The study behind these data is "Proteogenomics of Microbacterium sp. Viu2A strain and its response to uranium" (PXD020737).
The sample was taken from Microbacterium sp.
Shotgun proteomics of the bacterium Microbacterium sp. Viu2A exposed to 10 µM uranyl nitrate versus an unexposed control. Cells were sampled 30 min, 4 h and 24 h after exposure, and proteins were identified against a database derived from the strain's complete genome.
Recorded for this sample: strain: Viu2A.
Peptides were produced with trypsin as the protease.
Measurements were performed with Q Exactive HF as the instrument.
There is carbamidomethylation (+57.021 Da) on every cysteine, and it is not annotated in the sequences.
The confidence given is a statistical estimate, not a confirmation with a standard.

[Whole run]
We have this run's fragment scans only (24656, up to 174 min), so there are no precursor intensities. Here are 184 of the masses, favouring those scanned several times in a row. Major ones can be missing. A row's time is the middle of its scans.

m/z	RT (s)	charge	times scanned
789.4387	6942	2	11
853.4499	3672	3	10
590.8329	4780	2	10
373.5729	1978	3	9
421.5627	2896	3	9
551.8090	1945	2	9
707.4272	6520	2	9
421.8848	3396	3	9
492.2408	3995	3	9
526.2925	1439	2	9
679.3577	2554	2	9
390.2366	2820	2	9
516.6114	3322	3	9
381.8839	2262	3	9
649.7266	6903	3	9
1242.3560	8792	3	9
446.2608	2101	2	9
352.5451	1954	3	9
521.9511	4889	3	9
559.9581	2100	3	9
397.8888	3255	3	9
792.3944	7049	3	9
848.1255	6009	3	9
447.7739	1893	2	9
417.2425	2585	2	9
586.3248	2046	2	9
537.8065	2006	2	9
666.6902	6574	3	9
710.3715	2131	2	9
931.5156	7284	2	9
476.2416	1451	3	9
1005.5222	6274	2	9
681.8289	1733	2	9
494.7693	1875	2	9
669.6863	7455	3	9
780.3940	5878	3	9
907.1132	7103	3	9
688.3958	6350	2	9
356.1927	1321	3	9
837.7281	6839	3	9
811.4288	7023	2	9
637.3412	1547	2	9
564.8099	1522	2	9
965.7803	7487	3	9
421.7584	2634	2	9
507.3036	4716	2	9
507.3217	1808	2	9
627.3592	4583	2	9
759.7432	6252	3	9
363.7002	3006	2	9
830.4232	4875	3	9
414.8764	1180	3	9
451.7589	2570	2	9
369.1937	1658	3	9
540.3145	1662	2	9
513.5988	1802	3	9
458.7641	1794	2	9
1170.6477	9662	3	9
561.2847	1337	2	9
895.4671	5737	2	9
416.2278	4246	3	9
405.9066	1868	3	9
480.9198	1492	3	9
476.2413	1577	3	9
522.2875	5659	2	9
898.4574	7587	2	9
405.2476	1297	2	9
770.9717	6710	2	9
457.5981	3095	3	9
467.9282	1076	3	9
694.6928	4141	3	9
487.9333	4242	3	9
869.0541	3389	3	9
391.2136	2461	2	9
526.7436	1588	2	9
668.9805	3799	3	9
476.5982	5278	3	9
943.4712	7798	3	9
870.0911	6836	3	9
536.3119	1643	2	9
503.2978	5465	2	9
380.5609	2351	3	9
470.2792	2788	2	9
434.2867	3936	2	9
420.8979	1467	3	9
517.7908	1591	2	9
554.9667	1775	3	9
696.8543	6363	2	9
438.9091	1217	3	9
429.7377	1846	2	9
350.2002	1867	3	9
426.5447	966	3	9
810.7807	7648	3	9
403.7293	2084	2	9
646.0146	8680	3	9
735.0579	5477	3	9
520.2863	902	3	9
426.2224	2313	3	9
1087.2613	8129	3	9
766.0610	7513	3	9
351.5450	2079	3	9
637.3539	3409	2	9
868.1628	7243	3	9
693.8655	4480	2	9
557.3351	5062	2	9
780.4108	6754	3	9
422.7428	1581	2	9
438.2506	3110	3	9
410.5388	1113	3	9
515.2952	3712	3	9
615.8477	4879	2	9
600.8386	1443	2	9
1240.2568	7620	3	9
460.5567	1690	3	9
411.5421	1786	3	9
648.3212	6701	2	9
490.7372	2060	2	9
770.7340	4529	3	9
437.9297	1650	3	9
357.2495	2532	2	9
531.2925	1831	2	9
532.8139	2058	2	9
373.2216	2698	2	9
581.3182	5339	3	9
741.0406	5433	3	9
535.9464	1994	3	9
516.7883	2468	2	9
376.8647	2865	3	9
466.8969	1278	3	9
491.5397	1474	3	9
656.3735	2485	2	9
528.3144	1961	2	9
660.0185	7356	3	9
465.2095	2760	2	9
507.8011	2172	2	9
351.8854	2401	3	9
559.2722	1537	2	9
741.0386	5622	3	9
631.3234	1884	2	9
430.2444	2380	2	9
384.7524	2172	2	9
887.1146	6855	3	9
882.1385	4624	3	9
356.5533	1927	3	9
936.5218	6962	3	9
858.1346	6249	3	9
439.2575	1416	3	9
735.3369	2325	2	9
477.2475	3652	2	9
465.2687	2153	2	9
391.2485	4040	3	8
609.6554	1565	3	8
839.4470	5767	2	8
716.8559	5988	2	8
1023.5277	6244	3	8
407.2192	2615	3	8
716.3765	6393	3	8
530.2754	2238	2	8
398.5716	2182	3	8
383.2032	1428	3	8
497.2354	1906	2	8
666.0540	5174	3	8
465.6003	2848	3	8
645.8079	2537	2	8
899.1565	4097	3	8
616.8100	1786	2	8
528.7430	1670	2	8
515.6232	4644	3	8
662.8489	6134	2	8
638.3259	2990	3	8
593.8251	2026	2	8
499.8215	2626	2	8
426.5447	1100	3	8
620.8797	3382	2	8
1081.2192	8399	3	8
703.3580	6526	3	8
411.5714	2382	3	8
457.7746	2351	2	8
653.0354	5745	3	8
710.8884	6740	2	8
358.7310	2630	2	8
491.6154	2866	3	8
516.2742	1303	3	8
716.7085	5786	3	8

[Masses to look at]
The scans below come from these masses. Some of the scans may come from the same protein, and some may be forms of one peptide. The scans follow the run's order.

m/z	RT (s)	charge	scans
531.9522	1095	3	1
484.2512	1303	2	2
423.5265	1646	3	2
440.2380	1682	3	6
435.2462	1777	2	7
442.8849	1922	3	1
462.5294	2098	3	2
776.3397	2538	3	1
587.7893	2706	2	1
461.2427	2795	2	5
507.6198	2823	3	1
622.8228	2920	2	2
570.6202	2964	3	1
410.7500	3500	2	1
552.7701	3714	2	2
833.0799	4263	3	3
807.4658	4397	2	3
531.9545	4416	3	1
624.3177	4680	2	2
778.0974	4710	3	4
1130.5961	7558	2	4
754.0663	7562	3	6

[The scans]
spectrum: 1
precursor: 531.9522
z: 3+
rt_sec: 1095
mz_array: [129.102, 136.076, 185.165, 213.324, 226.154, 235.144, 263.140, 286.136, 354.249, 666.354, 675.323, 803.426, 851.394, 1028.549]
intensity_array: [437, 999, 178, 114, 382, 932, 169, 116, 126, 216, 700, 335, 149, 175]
Assignment: VYTTTPKKPNSAMR
Certainty: 90%
From: Small ribosomal subunit protein uS12 (rpsL, A0A147F007, Microbacterium testaceum)
Assigned peaks: 136.076 (imm. Y), 226.154 (internal PK), 235.144 (a(2)), 263.140 (b(2)), 354.249 (internal PKK), 666.354 (y(12)^2), 675.323 (y(6)), 803.426 (y(7)), 1028.549 (y(9))

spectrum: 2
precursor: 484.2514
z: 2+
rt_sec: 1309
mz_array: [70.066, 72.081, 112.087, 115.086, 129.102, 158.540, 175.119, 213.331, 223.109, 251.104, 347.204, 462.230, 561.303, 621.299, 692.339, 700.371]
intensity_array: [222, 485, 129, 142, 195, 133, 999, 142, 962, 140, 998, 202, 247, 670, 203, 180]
Assignment: SHPAIDATR
Certainty: 98%
From: Cephalosporin-C deacetylase (axeA, A0A4Y3QP28, Microbacterium testaceum)
Assigned peaks: 70.066 (imm. P), 112.087 (imm. R-NH3), 175.119 (y(1)), 223.109 (y(4)-NH3^2), 347.204 (y(3)), 462.230 (y(4)), 621.299 (b(6)), 692.339 (b(7))

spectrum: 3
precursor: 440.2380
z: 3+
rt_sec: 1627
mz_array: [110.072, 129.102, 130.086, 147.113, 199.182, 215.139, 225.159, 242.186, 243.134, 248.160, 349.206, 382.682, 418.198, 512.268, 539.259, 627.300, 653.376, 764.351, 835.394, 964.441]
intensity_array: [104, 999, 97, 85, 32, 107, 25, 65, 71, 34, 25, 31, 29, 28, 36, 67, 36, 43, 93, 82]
Assignment: LKIEAHDYTTK
Certainty: 99%
From: Translation initiation factor IF-3 (infC, A0AAD3X251, Microbacterium maritypicum)
Assigned peaks: 110.072 (imm. H), 129.102 (y(1)-H2O), 130.086 (y(1)-NH3), 147.113 (y(1)), 215.139 (internal IE-CO), 225.159 (b(2)-NH3), 242.186 (b(2)), 243.134 (internal IE), 248.160 (y(2)), 349.206 (y(3)), 382.682 (y(6)^2), 418.198 (y(7)^2), 512.268 (y(4)), 539.259 (y(9)^2), 627.300 (y(5)), 764.351 (y(6)), 835.394 (y(7)), 964.441 (y(8))

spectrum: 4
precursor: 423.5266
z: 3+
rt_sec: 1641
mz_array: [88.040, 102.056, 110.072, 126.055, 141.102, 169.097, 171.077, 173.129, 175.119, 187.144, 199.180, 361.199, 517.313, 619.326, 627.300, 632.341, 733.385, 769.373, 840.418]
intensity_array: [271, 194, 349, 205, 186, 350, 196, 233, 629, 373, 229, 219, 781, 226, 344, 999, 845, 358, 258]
Assignment: ESDPAAAHEWR
Certainty: 99%
From: N-acetyltransferase domain-containing protein (MLI01_30640, A0A4Y4BBH0, Microbacterium maritypicum)
Assigned peaks: 88.040 (imm. D), 102.056 (a(1)), 110.072 (imm. H), 175.119 (y(1)), 361.199 (y(2)), 627.300 (y(4)), 769.373 (y(6)), 840.418 (y(7))

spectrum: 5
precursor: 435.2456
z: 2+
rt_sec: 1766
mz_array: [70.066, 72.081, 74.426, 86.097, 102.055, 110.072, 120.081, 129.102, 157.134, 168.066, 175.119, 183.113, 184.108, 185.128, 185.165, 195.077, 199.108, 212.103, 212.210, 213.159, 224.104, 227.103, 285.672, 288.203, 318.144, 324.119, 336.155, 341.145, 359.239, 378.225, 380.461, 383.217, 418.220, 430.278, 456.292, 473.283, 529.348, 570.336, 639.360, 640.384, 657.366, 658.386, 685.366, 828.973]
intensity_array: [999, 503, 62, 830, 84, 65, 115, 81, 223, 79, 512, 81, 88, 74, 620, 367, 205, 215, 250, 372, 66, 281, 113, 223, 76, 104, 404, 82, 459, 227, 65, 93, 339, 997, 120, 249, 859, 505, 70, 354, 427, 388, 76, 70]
Assignment: NPEVAAIR
Certainty: 99%
From: Lsr2 family protein (F6W70_04125, A0AAD3ZZ37, Microbacterium maritypicum)
Assigned peaks: 70.066 (imm. P), 72.081 (imm. V), 86.097 (imm. L/I), 102.055 (imm. E), 157.134 (internal AI-CO), 175.119 (y(1)), 184.108 (a(2)), 185.128 (internal AI), 195.077 (b(2)-NH3), 199.108 (internal PE-CO), 212.103 (b(2)), 227.103 (internal PE), 288.203 (y(2)), 324.119 (b(3)-NH3), 341.145 (b(3)), 359.239 (y(3)), 378.225 (y(7)^2), 430.278 (y(4)), 529.348 (y(5)), 640.384 (y(6)-H2O), 658.386 (y(6))

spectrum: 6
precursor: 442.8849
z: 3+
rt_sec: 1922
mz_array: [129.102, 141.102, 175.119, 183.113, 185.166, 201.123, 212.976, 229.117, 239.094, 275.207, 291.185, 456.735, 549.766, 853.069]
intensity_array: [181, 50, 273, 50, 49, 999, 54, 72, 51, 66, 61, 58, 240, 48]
Assignment: DLADDTDRLHR
Certainty: 90%
From: Squalene/phytoene synthase family protein (NMQ05_13450, A0ACD4B3B7, Microbacterium maritypicum)
Assigned peaks: 175.119 (y(1)), 201.123 (a(2)), 229.117 (b(2)), 291.185 (y(4)^2), 456.735 (y(7)^2), 549.766 (y(9)^2)

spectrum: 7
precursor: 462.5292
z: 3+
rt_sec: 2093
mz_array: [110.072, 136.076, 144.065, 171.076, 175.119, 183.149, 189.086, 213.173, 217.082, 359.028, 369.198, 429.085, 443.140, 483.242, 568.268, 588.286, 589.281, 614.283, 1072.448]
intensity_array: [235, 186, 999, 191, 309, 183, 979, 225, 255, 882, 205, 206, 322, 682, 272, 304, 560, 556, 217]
Assignment: DTPDDDIMNHGR
Certainty: 99%
From: Pyridoxamine 5'-phosphate oxidase family protein (PWF71_09860, A0AAJ5V905, Microbacterium maritypicum)
Assigned peaks: 110.072 (imm. H), 175.119 (y(1)), 189.086 (a(2)), 217.082 (b(2)), 369.198 (y(3)), 443.140 (internal PDDD), 483.242 (y(4)), 614.283 (y(5)), 1072.448 (y(9))

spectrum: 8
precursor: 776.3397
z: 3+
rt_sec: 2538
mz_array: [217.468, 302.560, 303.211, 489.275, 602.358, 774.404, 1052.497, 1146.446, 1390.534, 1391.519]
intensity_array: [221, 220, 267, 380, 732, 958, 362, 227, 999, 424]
Assignment: [Acetyl]-SDVSRQDSNDEDYGDLGEKR
Certainty: 90%
From: Uncharacterized protein (NMQ05_00975, A0ACD4B6P5, Microbacterium maritypicum)
Assigned peaks: 303.211 (y(2)), 489.275 (y(4)), 602.358 (y(5)), 774.404 (y(7)), 1052.497 (y(9)), 1146.446 (b(10)), 1390.534 (b(12))

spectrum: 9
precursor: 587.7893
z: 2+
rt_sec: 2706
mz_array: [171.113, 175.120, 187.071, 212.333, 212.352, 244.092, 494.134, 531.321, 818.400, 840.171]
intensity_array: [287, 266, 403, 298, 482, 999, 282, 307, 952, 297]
Assignment: DAGLDGDATIAR
Certainty: 90%
From: Uncharacterized protein (NMQ05_16095, A0ACD4B5A6, Microbacterium maritypicum)
Assigned peaks: 171.113 (internal GL), 175.120 (y(1)), 187.071 (b(2)), 244.092 (b(3)), 531.321 (y(5)), 818.400 (y(8))

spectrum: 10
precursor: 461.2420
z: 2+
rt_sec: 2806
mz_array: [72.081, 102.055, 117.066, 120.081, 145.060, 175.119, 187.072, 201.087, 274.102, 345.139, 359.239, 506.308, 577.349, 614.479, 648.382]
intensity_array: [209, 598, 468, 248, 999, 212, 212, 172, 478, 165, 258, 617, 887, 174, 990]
Assignment: SGEAAFAIR
Certainty: 99%
From: TPM domain-containing protein (PWF71_10320, A0AAJ5V928, Microbacterium maritypicum)
Assigned peaks: 102.055 (imm. E), 117.066 (a(2)), 120.081 (imm. F), 145.060 (b(2)), 175.119 (y(1)), 187.072 (internal GE), 201.087 (internal EA), 274.102 (b(3)), 345.139 (b(4)), 359.239 (y(3)), 506.308 (y(4)), 577.349 (y(5)), 648.382 (y(6))

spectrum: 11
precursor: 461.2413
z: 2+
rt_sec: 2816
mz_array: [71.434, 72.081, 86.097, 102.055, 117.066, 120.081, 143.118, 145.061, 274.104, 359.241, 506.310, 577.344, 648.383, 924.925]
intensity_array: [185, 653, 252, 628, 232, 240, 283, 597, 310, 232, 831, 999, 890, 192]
Same precursor as scan 10 and at about the same time. The peaks in common include scan 10's b(2), b(3), y(3), y(4), y(5) and y(6).
Assignment: SGEAAFAIR
Certainty: 99%
From: TPM domain-containing protein (PWF71_10320, A0AAJ5V928, Microbacterium maritypicum)
Assigned peaks: 86.097 (imm. L/I), 102.055 (imm. E), 117.066 (a(2)), 120.081 (imm. F), 145.061 (b(2)), 274.104 (b(3)), 359.241 (y(3)), 506.310 (y(4)), 577.344 (y(5)), 648.383 (y(6))

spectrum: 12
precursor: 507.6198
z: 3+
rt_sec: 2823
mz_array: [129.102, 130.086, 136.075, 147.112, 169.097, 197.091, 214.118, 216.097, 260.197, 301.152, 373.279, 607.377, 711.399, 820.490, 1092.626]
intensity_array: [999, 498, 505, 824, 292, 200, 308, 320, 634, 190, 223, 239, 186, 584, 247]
Assignment: VNSQSGKGGVAYLLK
Certainty: 99%
From: 2-isopropylmalate synthase (leuA, A0AAJ5VDW3, Microbacterium maritypicum)
Assigned peaks: 129.102 (y(1)-H2O), 130.086 (y(1)-NH3), 136.075 (imm. Y), 147.112 (y(1)), 197.091 (b(2)-NH3), 214.118 (b(2)), 216.097 (internal SQ), 260.197 (y(2)), 301.152 (b(3)), 373.279 (y(3)), 607.377 (y(5)), 711.399 (y(14)^2), 820.490 (y(8)), 1092.626 (y(11))

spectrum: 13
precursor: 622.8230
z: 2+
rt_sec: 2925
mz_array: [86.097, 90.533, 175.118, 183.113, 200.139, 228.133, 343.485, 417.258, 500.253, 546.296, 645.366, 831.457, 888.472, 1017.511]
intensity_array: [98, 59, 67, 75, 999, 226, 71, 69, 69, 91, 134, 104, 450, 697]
Assignment: NIEGWVEKNR
Certainty: 99%
From: Bifunctional protein GlmU (glmU, A0AAD3ZY69, Microbacterium maritypicum)
Assigned peaks: 86.097 (imm. L/I), 175.118 (y(1)), 200.139 (a(2)), 228.133 (b(2)), 417.258 (y(3)), 500.253 (y(8)-H2O^2), 546.296 (y(4)), 645.366 (y(5)), 831.457 (y(6)), 888.472 (y(7)), 1017.511 (y(8))

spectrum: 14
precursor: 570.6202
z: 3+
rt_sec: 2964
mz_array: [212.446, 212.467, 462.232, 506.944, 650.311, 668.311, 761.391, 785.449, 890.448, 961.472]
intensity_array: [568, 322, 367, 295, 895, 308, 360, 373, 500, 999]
Assignment: RLFGATDEAVSTESAR
Certainty: 90%
From: Sphingosine kinase (MLI01_19900, A0A4Y4B5I1, Microbacterium maritypicum)
Assigned peaks: 462.232 (y(4)), 650.311 (y(6)), 761.391 (b(7)), 890.448 (b(8)), 961.472 (b(9))

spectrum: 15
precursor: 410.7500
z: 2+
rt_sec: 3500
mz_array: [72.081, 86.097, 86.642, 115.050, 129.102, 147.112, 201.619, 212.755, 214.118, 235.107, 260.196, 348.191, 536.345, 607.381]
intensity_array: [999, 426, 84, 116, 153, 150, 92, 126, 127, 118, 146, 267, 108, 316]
Relative to scan 12, the neutral mass is about 700.35 Da lighter. Shared peaks include that scan's y(1), y(2) and y(5).
Assignment: GGVAYLLK
Certainty: 99%
From: 2-isopropylmalate synthase (leuA, A0AAJ5VDW3, Microbacterium maritypicum)
Assigned peaks: 72.081 (imm. V), 86.097 (imm. L/I), 115.050 (b(2)), 129.102 (y(1)-H2O), 147.112 (y(1)), 214.118 (b(3)), 235.107 (internal AY), 260.196 (y(2)), 348.191 (internal AYL), 536.345 (y(4)), 607.381 (y(5))

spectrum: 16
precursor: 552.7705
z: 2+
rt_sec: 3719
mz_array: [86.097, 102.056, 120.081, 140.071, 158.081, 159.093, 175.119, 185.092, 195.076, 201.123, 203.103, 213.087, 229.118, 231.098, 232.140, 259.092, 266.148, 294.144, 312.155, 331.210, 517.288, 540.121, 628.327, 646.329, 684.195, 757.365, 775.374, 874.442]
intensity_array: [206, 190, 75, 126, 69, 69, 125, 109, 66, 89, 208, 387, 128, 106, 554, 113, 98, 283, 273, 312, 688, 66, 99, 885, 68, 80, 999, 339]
Assignment: ETVEEWVGR
Certainty: 99%
From: Tyrosine--tRNA ligase (tyrS, A0AAD3ZYT3, Microbacterium maritypicum)
Assigned peaks: 102.056 (a(1)), 159.093 (imm. W), 175.119 (y(1)), 201.123 (internal TV), 203.103 (a(2)), 213.087 (b(2)-H2O), 229.118 (internal VE), 231.098 (b(2)), 232.140 (y(2)), 259.092 (internal EE), 312.155 (b(3)-H2O), 331.210 (y(3)), 517.288 (y(4)), 646.329 (y(5)), 757.365 (y(6)-H2O), 775.374 (y(6)), 874.442 (y(7))

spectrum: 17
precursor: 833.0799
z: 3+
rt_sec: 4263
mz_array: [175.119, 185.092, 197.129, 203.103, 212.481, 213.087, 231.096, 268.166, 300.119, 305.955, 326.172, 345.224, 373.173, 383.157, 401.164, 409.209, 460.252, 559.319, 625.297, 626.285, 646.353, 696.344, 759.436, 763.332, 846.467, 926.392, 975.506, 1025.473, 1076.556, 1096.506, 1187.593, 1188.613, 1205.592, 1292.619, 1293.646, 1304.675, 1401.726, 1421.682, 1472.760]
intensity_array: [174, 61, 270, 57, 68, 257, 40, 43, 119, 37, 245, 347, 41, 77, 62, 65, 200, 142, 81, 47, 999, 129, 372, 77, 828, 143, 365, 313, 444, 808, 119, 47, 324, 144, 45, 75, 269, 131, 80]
Assignment: PDSTPQHYVAPVETESISVDAVR
Certainty: 99%
From: ABC transporter permease (F6W70_05425, A0AAD3ZZS3, Microbacterium maritypicum)
Assigned peaks: 175.119 (y(1)), 185.092 (a(2)), 197.129 (internal PV), 203.103 (internal ET-CO), 213.087 (b(2)), 231.096 (internal ET), 268.166 (internal VAP), 300.119 (b(3)), 326.172 (internal PVE), 345.224 (y(3)), 373.173 (b(7)-H2O^2), 383.157 (b(4)-H2O), 401.164 (b(4)), 460.252 (y(4)), 559.319 (y(5)), 626.285 (b(6)), 646.353 (y(6)), 696.344 (internal PQHYVA), 759.436 (y(7)), 763.332 (b(7)), 846.467 (y(8)), 926.392 (b(8)), 975.506 (y(9)), 1025.473 (b(9)), 1076.556 (y(10)), 1096.506 (b(10)), 1187.593 (y(11)-H2O), 1205.592 (y(11)), 1292.619 (b(12)), 1304.675 (y(12)), 1401.726 (y(13)), 1421.682 (b(13)), 1472.760 (y(14))

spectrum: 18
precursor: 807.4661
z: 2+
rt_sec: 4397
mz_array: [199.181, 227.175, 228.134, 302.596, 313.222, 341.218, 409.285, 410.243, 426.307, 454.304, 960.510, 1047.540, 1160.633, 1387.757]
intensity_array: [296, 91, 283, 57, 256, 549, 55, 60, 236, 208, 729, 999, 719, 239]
Assignment: LIGGIISPTTGTVQTR
Certainty: 90%
From: ABC transporter ATP-binding protein (PWF71_10755, A0AAJ5SHY4, Microbacterium maritypicum)
Assigned peaks: 199.181 (a(2)), 227.175 (b(2)), 228.134 (internal VQ), 313.222 (a(4)), 341.218 (b(4)), 426.307 (a(5)), 454.304 (b(5)), 960.510 (y(9)), 1047.540 (y(10)), 1160.633 (y(11)), 1387.757 (y(14))

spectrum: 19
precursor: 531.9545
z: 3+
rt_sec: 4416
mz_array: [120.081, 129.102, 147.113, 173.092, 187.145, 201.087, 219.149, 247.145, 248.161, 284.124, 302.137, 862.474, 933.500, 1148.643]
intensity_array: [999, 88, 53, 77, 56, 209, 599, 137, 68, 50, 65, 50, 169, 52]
Assignment: FVAETLATLRDETK
Certainty: 90%
From: Methionine aminopeptidase (map_2, A0A4Y4B6L1, Microbacterium maritypicum)
Assigned peaks: 120.081 (imm. F), 129.102 (y(1)-H2O), 147.113 (y(1)), 173.092 (internal AT), 201.087 (internal AE), 219.149 (a(2)), 247.145 (b(2)), 248.161 (y(2)), 284.124 (internal AET-H2O), 302.137 (internal AET), 862.474 (y(7)), 933.500 (y(8))

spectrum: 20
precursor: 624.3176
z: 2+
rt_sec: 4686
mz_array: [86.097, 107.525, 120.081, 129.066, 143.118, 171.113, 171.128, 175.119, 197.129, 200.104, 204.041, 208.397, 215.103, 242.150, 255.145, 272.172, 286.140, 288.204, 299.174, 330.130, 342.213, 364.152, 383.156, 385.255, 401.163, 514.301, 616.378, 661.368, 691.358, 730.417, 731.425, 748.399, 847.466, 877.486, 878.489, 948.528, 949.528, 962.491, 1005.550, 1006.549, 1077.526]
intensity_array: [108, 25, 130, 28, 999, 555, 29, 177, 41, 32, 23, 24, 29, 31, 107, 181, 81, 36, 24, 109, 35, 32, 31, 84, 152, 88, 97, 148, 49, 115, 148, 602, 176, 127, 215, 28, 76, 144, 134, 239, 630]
Assignment: AVDDVSFEIPR
Certainty: 99%
From: ABC transporter ATP-binding protein (NMQ05_11845, A0ACD4B2I8, Microbacterium maritypicum)
Assigned peaks: 86.097 (imm. L/I), 120.081 (imm. F), 143.118 (a(2)), 171.113 (b(2)), 175.119 (y(1)), 215.103 (internal VD), 255.145 (y(2)-NH3), 272.172 (y(2)), 286.140 (b(3)), 330.130 (internal VDD), 364.152 (internal SFE), 383.156 (b(4)-H2O), 385.255 (y(3)), 401.163 (b(4)), 514.301 (y(4)), 661.368 (y(5)), 748.399 (y(6)), 847.466 (y(7)), 962.491 (y(8)), 1077.526 (y(9))
Looks chimeric with: GLAGAFNSQILR, charge 2, m/z 623.85; its peaks: 242.150 (b(3)), 288.204 (y(2)), 299.174 (b(4)), 616.378 (y(5)), 730.417 (y(6)), 877.486 (y(7)), 948.528 (y(8)), 1005.550 (y(9))

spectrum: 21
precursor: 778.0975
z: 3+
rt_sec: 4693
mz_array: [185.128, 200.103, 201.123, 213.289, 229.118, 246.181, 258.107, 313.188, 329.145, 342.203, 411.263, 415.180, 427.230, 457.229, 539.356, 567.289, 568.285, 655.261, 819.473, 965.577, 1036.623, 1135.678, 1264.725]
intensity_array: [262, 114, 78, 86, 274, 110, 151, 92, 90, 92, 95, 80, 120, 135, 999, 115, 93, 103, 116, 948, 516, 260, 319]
Assignment: LAQEADLDLVEVAPNSKPPVVK
Certainty: 90%
From: Translation initiation factor IF-3 (infC, A0AAD3X251, Microbacterium maritypicum)
Assigned peaks: 185.128 (b(2)), 200.103 (internal AQ), 201.123 (internal DL-CO), 229.118 (internal DL), 246.181 (y(2)), 258.107 (internal QE), 313.188 (b(3)), 329.145 (internal AQE), 342.203 (internal LDL), 415.180 (internal ADLD), 427.230 (internal PNSK), 457.229 (internal DLDL), 539.356 (y(5)), 965.577 (y(9)), 1036.623 (y(10)), 1135.678 (y(11)), 1264.725 (y(12))

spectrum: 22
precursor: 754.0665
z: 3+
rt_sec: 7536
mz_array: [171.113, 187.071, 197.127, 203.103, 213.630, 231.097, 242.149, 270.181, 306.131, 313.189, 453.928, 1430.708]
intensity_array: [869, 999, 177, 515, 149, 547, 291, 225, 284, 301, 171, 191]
Assignment: VAVAAGALDGLLDRDAYVALTEG
Certainty: 60%
From: Glycine cleavage system protein GcvH (gcvH, A0ACD4B2L7, Microbacterium maritypicum), if the peptide is right
Assigned peaks: 171.113 (b(2)), 187.071 (y(2)-H2O), 203.103 (internal TE-CO), 231.097 (internal TE), 242.149 (internal AVA), 270.181 (b(3)), 306.131 (y(3)), 313.189 (internal AVAA)

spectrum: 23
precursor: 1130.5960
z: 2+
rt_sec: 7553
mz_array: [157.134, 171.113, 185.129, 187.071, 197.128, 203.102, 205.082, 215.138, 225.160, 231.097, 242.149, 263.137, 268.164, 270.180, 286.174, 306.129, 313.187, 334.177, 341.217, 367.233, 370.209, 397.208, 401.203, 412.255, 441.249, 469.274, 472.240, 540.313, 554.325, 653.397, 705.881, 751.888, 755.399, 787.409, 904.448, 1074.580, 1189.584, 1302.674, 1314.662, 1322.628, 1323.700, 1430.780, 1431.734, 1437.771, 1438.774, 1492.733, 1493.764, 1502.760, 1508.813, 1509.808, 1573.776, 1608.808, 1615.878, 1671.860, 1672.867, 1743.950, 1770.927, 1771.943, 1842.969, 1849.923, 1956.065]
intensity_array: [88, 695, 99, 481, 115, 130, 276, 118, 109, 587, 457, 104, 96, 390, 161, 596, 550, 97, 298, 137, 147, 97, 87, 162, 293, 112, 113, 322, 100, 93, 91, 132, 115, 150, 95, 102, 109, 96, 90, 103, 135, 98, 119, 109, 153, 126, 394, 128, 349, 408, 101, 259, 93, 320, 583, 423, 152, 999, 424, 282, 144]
Assignment: VAVAAGALDGLLDRDAYVALTEG
Certainty: 99%
From: Glycine cleavage system protein GcvH (gcvH, A0ACD4B2L7, Microbacterium maritypicum)
Assigned peaks: 171.113 (b(2)), 187.071 (y(2)-H2O), 205.082 (y(2)), 242.149 (internal AVA), 268.164 (internal ALT-H2O), 270.180 (b(3)), 286.174 (internal ALT), 306.129 (y(3)), 313.187 (internal AVAA), 334.177 (internal AYV), 341.217 (b(4)), 401.203 (y(4)-H2O), 412.255 (b(5)), 469.274 (b(6)), 472.240 (y(5)-H2O), 540.313 (b(7)), 653.397 (b(8)), 1437.771 (b(15)), 1438.774 (b(15) isotope), 1508.813 (b(16)), 1509.808 (b(16) isotope), 1671.860 (b(17)), 1672.867 (b(17) isotope), 1770.927 (b(18))

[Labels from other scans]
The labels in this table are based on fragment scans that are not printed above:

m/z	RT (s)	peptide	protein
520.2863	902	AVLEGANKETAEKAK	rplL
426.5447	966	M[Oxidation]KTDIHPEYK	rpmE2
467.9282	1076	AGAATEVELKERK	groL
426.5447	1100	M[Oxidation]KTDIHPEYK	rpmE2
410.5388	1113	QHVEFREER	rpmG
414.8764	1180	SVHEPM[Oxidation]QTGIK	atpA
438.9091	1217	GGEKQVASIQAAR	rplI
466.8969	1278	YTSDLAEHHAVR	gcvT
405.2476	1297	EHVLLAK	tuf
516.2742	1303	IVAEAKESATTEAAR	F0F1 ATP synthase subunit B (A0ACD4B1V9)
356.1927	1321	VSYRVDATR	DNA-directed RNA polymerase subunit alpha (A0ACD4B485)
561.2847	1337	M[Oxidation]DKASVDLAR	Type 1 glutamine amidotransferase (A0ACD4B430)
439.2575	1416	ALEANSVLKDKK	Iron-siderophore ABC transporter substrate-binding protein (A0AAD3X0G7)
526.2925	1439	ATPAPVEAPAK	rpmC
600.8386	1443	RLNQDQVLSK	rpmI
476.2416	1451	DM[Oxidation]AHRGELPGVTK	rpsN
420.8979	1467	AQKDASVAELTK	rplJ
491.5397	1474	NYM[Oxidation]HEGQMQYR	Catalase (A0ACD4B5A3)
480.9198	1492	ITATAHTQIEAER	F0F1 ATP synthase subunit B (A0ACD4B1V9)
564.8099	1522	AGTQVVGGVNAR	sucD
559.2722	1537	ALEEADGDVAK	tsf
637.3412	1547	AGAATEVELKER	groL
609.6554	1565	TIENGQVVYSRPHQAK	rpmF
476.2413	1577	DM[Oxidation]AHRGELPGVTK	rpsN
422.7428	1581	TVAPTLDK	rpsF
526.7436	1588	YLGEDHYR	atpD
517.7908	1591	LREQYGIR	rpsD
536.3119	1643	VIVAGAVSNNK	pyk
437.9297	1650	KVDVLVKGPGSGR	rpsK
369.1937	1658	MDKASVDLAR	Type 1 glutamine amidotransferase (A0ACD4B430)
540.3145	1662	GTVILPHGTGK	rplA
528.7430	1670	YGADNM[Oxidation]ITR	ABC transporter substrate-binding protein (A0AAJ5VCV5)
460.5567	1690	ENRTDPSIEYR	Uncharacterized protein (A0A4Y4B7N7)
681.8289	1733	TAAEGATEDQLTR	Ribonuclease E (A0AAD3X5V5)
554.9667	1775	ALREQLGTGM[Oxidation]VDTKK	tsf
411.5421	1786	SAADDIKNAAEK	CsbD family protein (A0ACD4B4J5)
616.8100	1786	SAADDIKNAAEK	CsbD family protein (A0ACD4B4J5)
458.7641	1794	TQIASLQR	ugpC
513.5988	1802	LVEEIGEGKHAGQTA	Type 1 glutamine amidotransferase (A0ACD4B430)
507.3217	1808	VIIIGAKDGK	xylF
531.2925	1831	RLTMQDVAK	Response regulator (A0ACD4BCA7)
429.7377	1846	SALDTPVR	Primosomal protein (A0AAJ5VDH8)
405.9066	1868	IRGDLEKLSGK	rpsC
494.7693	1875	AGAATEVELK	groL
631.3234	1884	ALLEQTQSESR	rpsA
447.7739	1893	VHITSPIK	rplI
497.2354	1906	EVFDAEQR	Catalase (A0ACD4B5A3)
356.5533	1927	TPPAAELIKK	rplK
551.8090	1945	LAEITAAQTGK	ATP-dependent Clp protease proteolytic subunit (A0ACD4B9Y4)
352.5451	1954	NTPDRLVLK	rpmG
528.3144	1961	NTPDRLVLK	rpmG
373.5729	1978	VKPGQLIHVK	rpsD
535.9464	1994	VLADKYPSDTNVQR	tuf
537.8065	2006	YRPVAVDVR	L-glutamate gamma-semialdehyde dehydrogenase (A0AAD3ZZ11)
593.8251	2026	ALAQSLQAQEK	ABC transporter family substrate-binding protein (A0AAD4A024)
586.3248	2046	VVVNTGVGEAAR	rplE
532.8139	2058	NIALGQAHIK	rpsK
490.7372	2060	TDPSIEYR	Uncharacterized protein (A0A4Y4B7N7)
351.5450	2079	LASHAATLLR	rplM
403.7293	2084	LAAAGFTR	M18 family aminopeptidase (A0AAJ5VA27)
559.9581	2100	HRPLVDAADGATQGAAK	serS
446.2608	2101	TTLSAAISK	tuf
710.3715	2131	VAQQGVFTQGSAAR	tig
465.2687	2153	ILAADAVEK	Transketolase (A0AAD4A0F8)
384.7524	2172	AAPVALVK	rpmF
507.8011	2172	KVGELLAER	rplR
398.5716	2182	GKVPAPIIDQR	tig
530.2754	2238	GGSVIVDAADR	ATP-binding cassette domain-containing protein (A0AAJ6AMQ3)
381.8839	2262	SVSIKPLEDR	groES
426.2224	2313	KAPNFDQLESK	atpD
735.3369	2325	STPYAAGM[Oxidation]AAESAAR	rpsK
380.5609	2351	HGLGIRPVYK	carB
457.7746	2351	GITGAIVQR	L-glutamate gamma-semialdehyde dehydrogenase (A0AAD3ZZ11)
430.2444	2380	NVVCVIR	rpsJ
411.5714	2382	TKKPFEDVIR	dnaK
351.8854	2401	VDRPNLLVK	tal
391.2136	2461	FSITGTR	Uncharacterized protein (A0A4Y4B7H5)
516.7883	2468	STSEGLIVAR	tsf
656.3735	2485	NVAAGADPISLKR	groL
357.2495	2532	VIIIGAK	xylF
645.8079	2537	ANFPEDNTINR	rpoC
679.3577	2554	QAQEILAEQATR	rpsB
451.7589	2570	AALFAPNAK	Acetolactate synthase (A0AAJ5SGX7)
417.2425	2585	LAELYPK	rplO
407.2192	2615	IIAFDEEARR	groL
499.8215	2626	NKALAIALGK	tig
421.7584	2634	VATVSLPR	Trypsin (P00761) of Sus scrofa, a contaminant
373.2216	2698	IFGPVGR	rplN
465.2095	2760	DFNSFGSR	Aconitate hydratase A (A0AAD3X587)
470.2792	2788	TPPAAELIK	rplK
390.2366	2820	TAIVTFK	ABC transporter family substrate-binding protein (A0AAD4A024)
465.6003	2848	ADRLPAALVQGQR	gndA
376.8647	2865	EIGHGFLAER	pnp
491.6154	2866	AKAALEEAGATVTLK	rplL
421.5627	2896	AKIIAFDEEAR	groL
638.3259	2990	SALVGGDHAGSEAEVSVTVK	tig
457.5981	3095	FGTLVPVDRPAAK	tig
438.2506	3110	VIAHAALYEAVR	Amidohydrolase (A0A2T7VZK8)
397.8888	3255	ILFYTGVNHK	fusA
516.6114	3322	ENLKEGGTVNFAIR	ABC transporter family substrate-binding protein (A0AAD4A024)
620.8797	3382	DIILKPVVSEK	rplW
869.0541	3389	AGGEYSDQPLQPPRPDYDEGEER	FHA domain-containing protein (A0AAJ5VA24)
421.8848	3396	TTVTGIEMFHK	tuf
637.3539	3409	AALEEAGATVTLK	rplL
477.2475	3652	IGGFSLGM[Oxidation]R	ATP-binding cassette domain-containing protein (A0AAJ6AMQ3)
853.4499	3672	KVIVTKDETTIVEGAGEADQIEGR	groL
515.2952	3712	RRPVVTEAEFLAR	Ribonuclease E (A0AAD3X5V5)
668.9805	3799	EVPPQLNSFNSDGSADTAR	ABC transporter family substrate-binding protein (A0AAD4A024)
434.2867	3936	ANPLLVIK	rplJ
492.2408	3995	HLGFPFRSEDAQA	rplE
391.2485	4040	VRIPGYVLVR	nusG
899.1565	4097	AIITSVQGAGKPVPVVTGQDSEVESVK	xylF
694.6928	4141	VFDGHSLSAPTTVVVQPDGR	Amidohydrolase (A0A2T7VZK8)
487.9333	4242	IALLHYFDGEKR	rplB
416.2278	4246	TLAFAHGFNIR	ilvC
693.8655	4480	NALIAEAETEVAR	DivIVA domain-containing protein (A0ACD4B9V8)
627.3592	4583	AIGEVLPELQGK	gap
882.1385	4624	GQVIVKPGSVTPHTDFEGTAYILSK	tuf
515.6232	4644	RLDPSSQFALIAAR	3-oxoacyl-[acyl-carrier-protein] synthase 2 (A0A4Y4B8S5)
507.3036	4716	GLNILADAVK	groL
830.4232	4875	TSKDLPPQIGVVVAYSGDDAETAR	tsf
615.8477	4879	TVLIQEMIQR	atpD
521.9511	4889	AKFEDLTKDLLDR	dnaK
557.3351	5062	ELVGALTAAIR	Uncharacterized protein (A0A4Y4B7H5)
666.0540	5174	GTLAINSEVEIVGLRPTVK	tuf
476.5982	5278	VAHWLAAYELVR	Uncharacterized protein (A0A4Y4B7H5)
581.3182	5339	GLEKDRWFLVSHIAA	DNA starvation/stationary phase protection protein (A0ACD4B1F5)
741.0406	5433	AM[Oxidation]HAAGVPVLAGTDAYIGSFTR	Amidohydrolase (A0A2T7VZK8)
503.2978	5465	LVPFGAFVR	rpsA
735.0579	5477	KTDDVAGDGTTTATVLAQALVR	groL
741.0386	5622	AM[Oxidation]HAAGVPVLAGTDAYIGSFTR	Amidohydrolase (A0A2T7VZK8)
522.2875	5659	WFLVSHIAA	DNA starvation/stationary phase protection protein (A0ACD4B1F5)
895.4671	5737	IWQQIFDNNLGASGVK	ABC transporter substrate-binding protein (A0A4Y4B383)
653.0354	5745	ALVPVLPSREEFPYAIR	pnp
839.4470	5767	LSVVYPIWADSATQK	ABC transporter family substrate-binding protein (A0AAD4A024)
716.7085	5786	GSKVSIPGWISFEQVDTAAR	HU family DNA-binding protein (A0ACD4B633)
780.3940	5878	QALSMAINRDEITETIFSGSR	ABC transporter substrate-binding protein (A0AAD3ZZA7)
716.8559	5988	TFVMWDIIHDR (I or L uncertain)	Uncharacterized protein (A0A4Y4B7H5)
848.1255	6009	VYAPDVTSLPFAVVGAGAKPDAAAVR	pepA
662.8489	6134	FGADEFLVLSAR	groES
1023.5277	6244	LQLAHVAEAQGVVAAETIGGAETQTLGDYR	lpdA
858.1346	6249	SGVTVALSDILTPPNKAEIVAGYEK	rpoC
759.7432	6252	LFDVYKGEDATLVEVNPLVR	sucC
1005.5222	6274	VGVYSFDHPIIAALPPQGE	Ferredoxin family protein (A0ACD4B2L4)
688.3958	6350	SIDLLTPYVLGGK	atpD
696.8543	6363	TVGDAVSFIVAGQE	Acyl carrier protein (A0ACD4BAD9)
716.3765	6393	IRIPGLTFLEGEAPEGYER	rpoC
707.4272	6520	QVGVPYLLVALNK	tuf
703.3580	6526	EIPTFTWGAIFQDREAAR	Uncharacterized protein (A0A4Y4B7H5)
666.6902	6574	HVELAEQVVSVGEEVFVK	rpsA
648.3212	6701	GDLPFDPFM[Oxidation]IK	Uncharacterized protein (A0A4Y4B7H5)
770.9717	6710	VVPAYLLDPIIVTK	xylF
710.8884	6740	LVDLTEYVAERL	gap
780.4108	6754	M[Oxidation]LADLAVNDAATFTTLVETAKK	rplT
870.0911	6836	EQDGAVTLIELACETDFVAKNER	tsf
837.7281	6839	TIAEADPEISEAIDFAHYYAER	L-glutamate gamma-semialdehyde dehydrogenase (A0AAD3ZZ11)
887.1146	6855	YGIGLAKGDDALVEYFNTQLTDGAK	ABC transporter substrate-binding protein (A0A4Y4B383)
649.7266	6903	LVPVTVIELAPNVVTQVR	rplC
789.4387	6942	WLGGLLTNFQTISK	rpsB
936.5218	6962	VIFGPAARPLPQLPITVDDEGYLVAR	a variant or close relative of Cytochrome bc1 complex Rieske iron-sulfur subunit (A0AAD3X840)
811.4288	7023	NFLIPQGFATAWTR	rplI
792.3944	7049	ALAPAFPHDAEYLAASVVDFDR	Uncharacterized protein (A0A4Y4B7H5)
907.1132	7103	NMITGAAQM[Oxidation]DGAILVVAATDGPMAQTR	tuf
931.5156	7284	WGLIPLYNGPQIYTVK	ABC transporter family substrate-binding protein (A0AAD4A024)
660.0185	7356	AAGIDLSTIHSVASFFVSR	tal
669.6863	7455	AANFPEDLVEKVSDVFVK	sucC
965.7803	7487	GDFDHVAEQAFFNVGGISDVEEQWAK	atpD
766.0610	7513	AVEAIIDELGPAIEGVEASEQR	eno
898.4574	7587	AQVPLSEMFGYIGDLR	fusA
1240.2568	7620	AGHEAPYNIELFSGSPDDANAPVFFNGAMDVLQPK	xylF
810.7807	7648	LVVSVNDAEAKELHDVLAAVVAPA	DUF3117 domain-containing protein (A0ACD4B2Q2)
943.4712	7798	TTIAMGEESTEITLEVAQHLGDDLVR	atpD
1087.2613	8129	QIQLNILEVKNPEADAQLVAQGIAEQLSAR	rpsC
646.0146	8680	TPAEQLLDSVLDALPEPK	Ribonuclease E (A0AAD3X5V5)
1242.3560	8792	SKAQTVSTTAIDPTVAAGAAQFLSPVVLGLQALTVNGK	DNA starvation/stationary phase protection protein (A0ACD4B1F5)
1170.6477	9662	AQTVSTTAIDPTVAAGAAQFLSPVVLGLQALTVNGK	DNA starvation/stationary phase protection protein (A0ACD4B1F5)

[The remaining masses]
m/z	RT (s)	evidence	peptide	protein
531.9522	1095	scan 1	VYTTTPKKPNSAMR	rpsL
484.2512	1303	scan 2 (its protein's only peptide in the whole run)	SHPAIDATR	axeA (rests on one peptide)
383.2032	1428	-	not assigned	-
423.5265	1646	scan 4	ESDPAAAHEWR	N-acetyltransferase domain-containing protein (A0A4Y4BBH0)
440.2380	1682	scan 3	LKIEAHDYTTK	infC
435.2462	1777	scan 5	NPEVAAIR	Lsr2 family protein (A0AAD3ZZ37)
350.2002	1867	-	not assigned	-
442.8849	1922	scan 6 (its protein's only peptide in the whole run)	DLADDTDRLHR	Squalene/phytoene synthase family protein (A0ACD4B3B7) (rests on one peptide)
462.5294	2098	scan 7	DTPDDDIMNHGR	Pyridoxamine 5'-phosphate oxidase family protein (A0AAJ5V905)
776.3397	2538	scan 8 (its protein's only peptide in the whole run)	[Acetyl]-SDVSRQDSNDEDYGDLGEKR	Uncharacterized protein (A0ACD4B6P5) (rests on one peptide)
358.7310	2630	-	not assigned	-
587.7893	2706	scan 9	DAGLDGDATIAR	Uncharacterized protein (A0ACD4B5A6)
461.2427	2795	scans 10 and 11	SGEAAFAIR	TPM domain-containing protein (A0AAJ5V928)
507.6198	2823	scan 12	VNSQSGKGGVAYLLK	leuA
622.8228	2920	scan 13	NIEGWVEKNR	glmU
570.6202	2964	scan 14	RLFGATDEAVSTESAR	Sphingosine kinase (A0A4Y4B5I1)
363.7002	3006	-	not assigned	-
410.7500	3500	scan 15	GGVAYLLK	leuA
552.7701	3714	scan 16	ETVEEWVGR	tyrS
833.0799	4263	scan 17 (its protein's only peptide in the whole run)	PDSTPQHYVAPVETESISVDAVR	ABC transporter permease (A0AAD3ZZS3) (rests on one peptide)
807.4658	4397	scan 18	LIGGIISPTTGTVQTR	ABC transporter ATP-binding protein (A0AAJ5SHY4)
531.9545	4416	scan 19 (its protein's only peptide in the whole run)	FVAETLATLRDETK	Methionine aminopeptidase (A0A4Y4B6L1) (rests on one peptide)
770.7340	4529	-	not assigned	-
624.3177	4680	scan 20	AVDDVSFEIPR	ABC transporter ATP-binding protein (A0ACD4B2I8)
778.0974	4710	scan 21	LAQEADLDLVEVAPNSKPPVVK	infC
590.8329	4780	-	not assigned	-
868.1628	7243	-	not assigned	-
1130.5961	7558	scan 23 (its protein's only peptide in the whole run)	VAVAAGALDGLLDRDAYVALTEG	gcvH (rests on one peptide)
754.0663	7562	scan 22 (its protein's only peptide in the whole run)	VAVAAGALDGLLDRDAYVALTEG (uncertain)	gcvH, if the peptide is right (rests on one peptide)
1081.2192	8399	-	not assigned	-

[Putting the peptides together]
- Scans 3 and 21: 2 peptides of Translation initiation factor IF-3 (infC, A0AAD3X251, Microbacterium maritypicum). These scans cover residues 36-57 and 91-101 of its 207 residues.
- Scans 12 and 15: 2 peptides of 2-isopropylmalate synthase (leuA, A0AAJ5VDW3, Microbacterium maritypicum). These scans cover residues 396-410 of its 584 residues.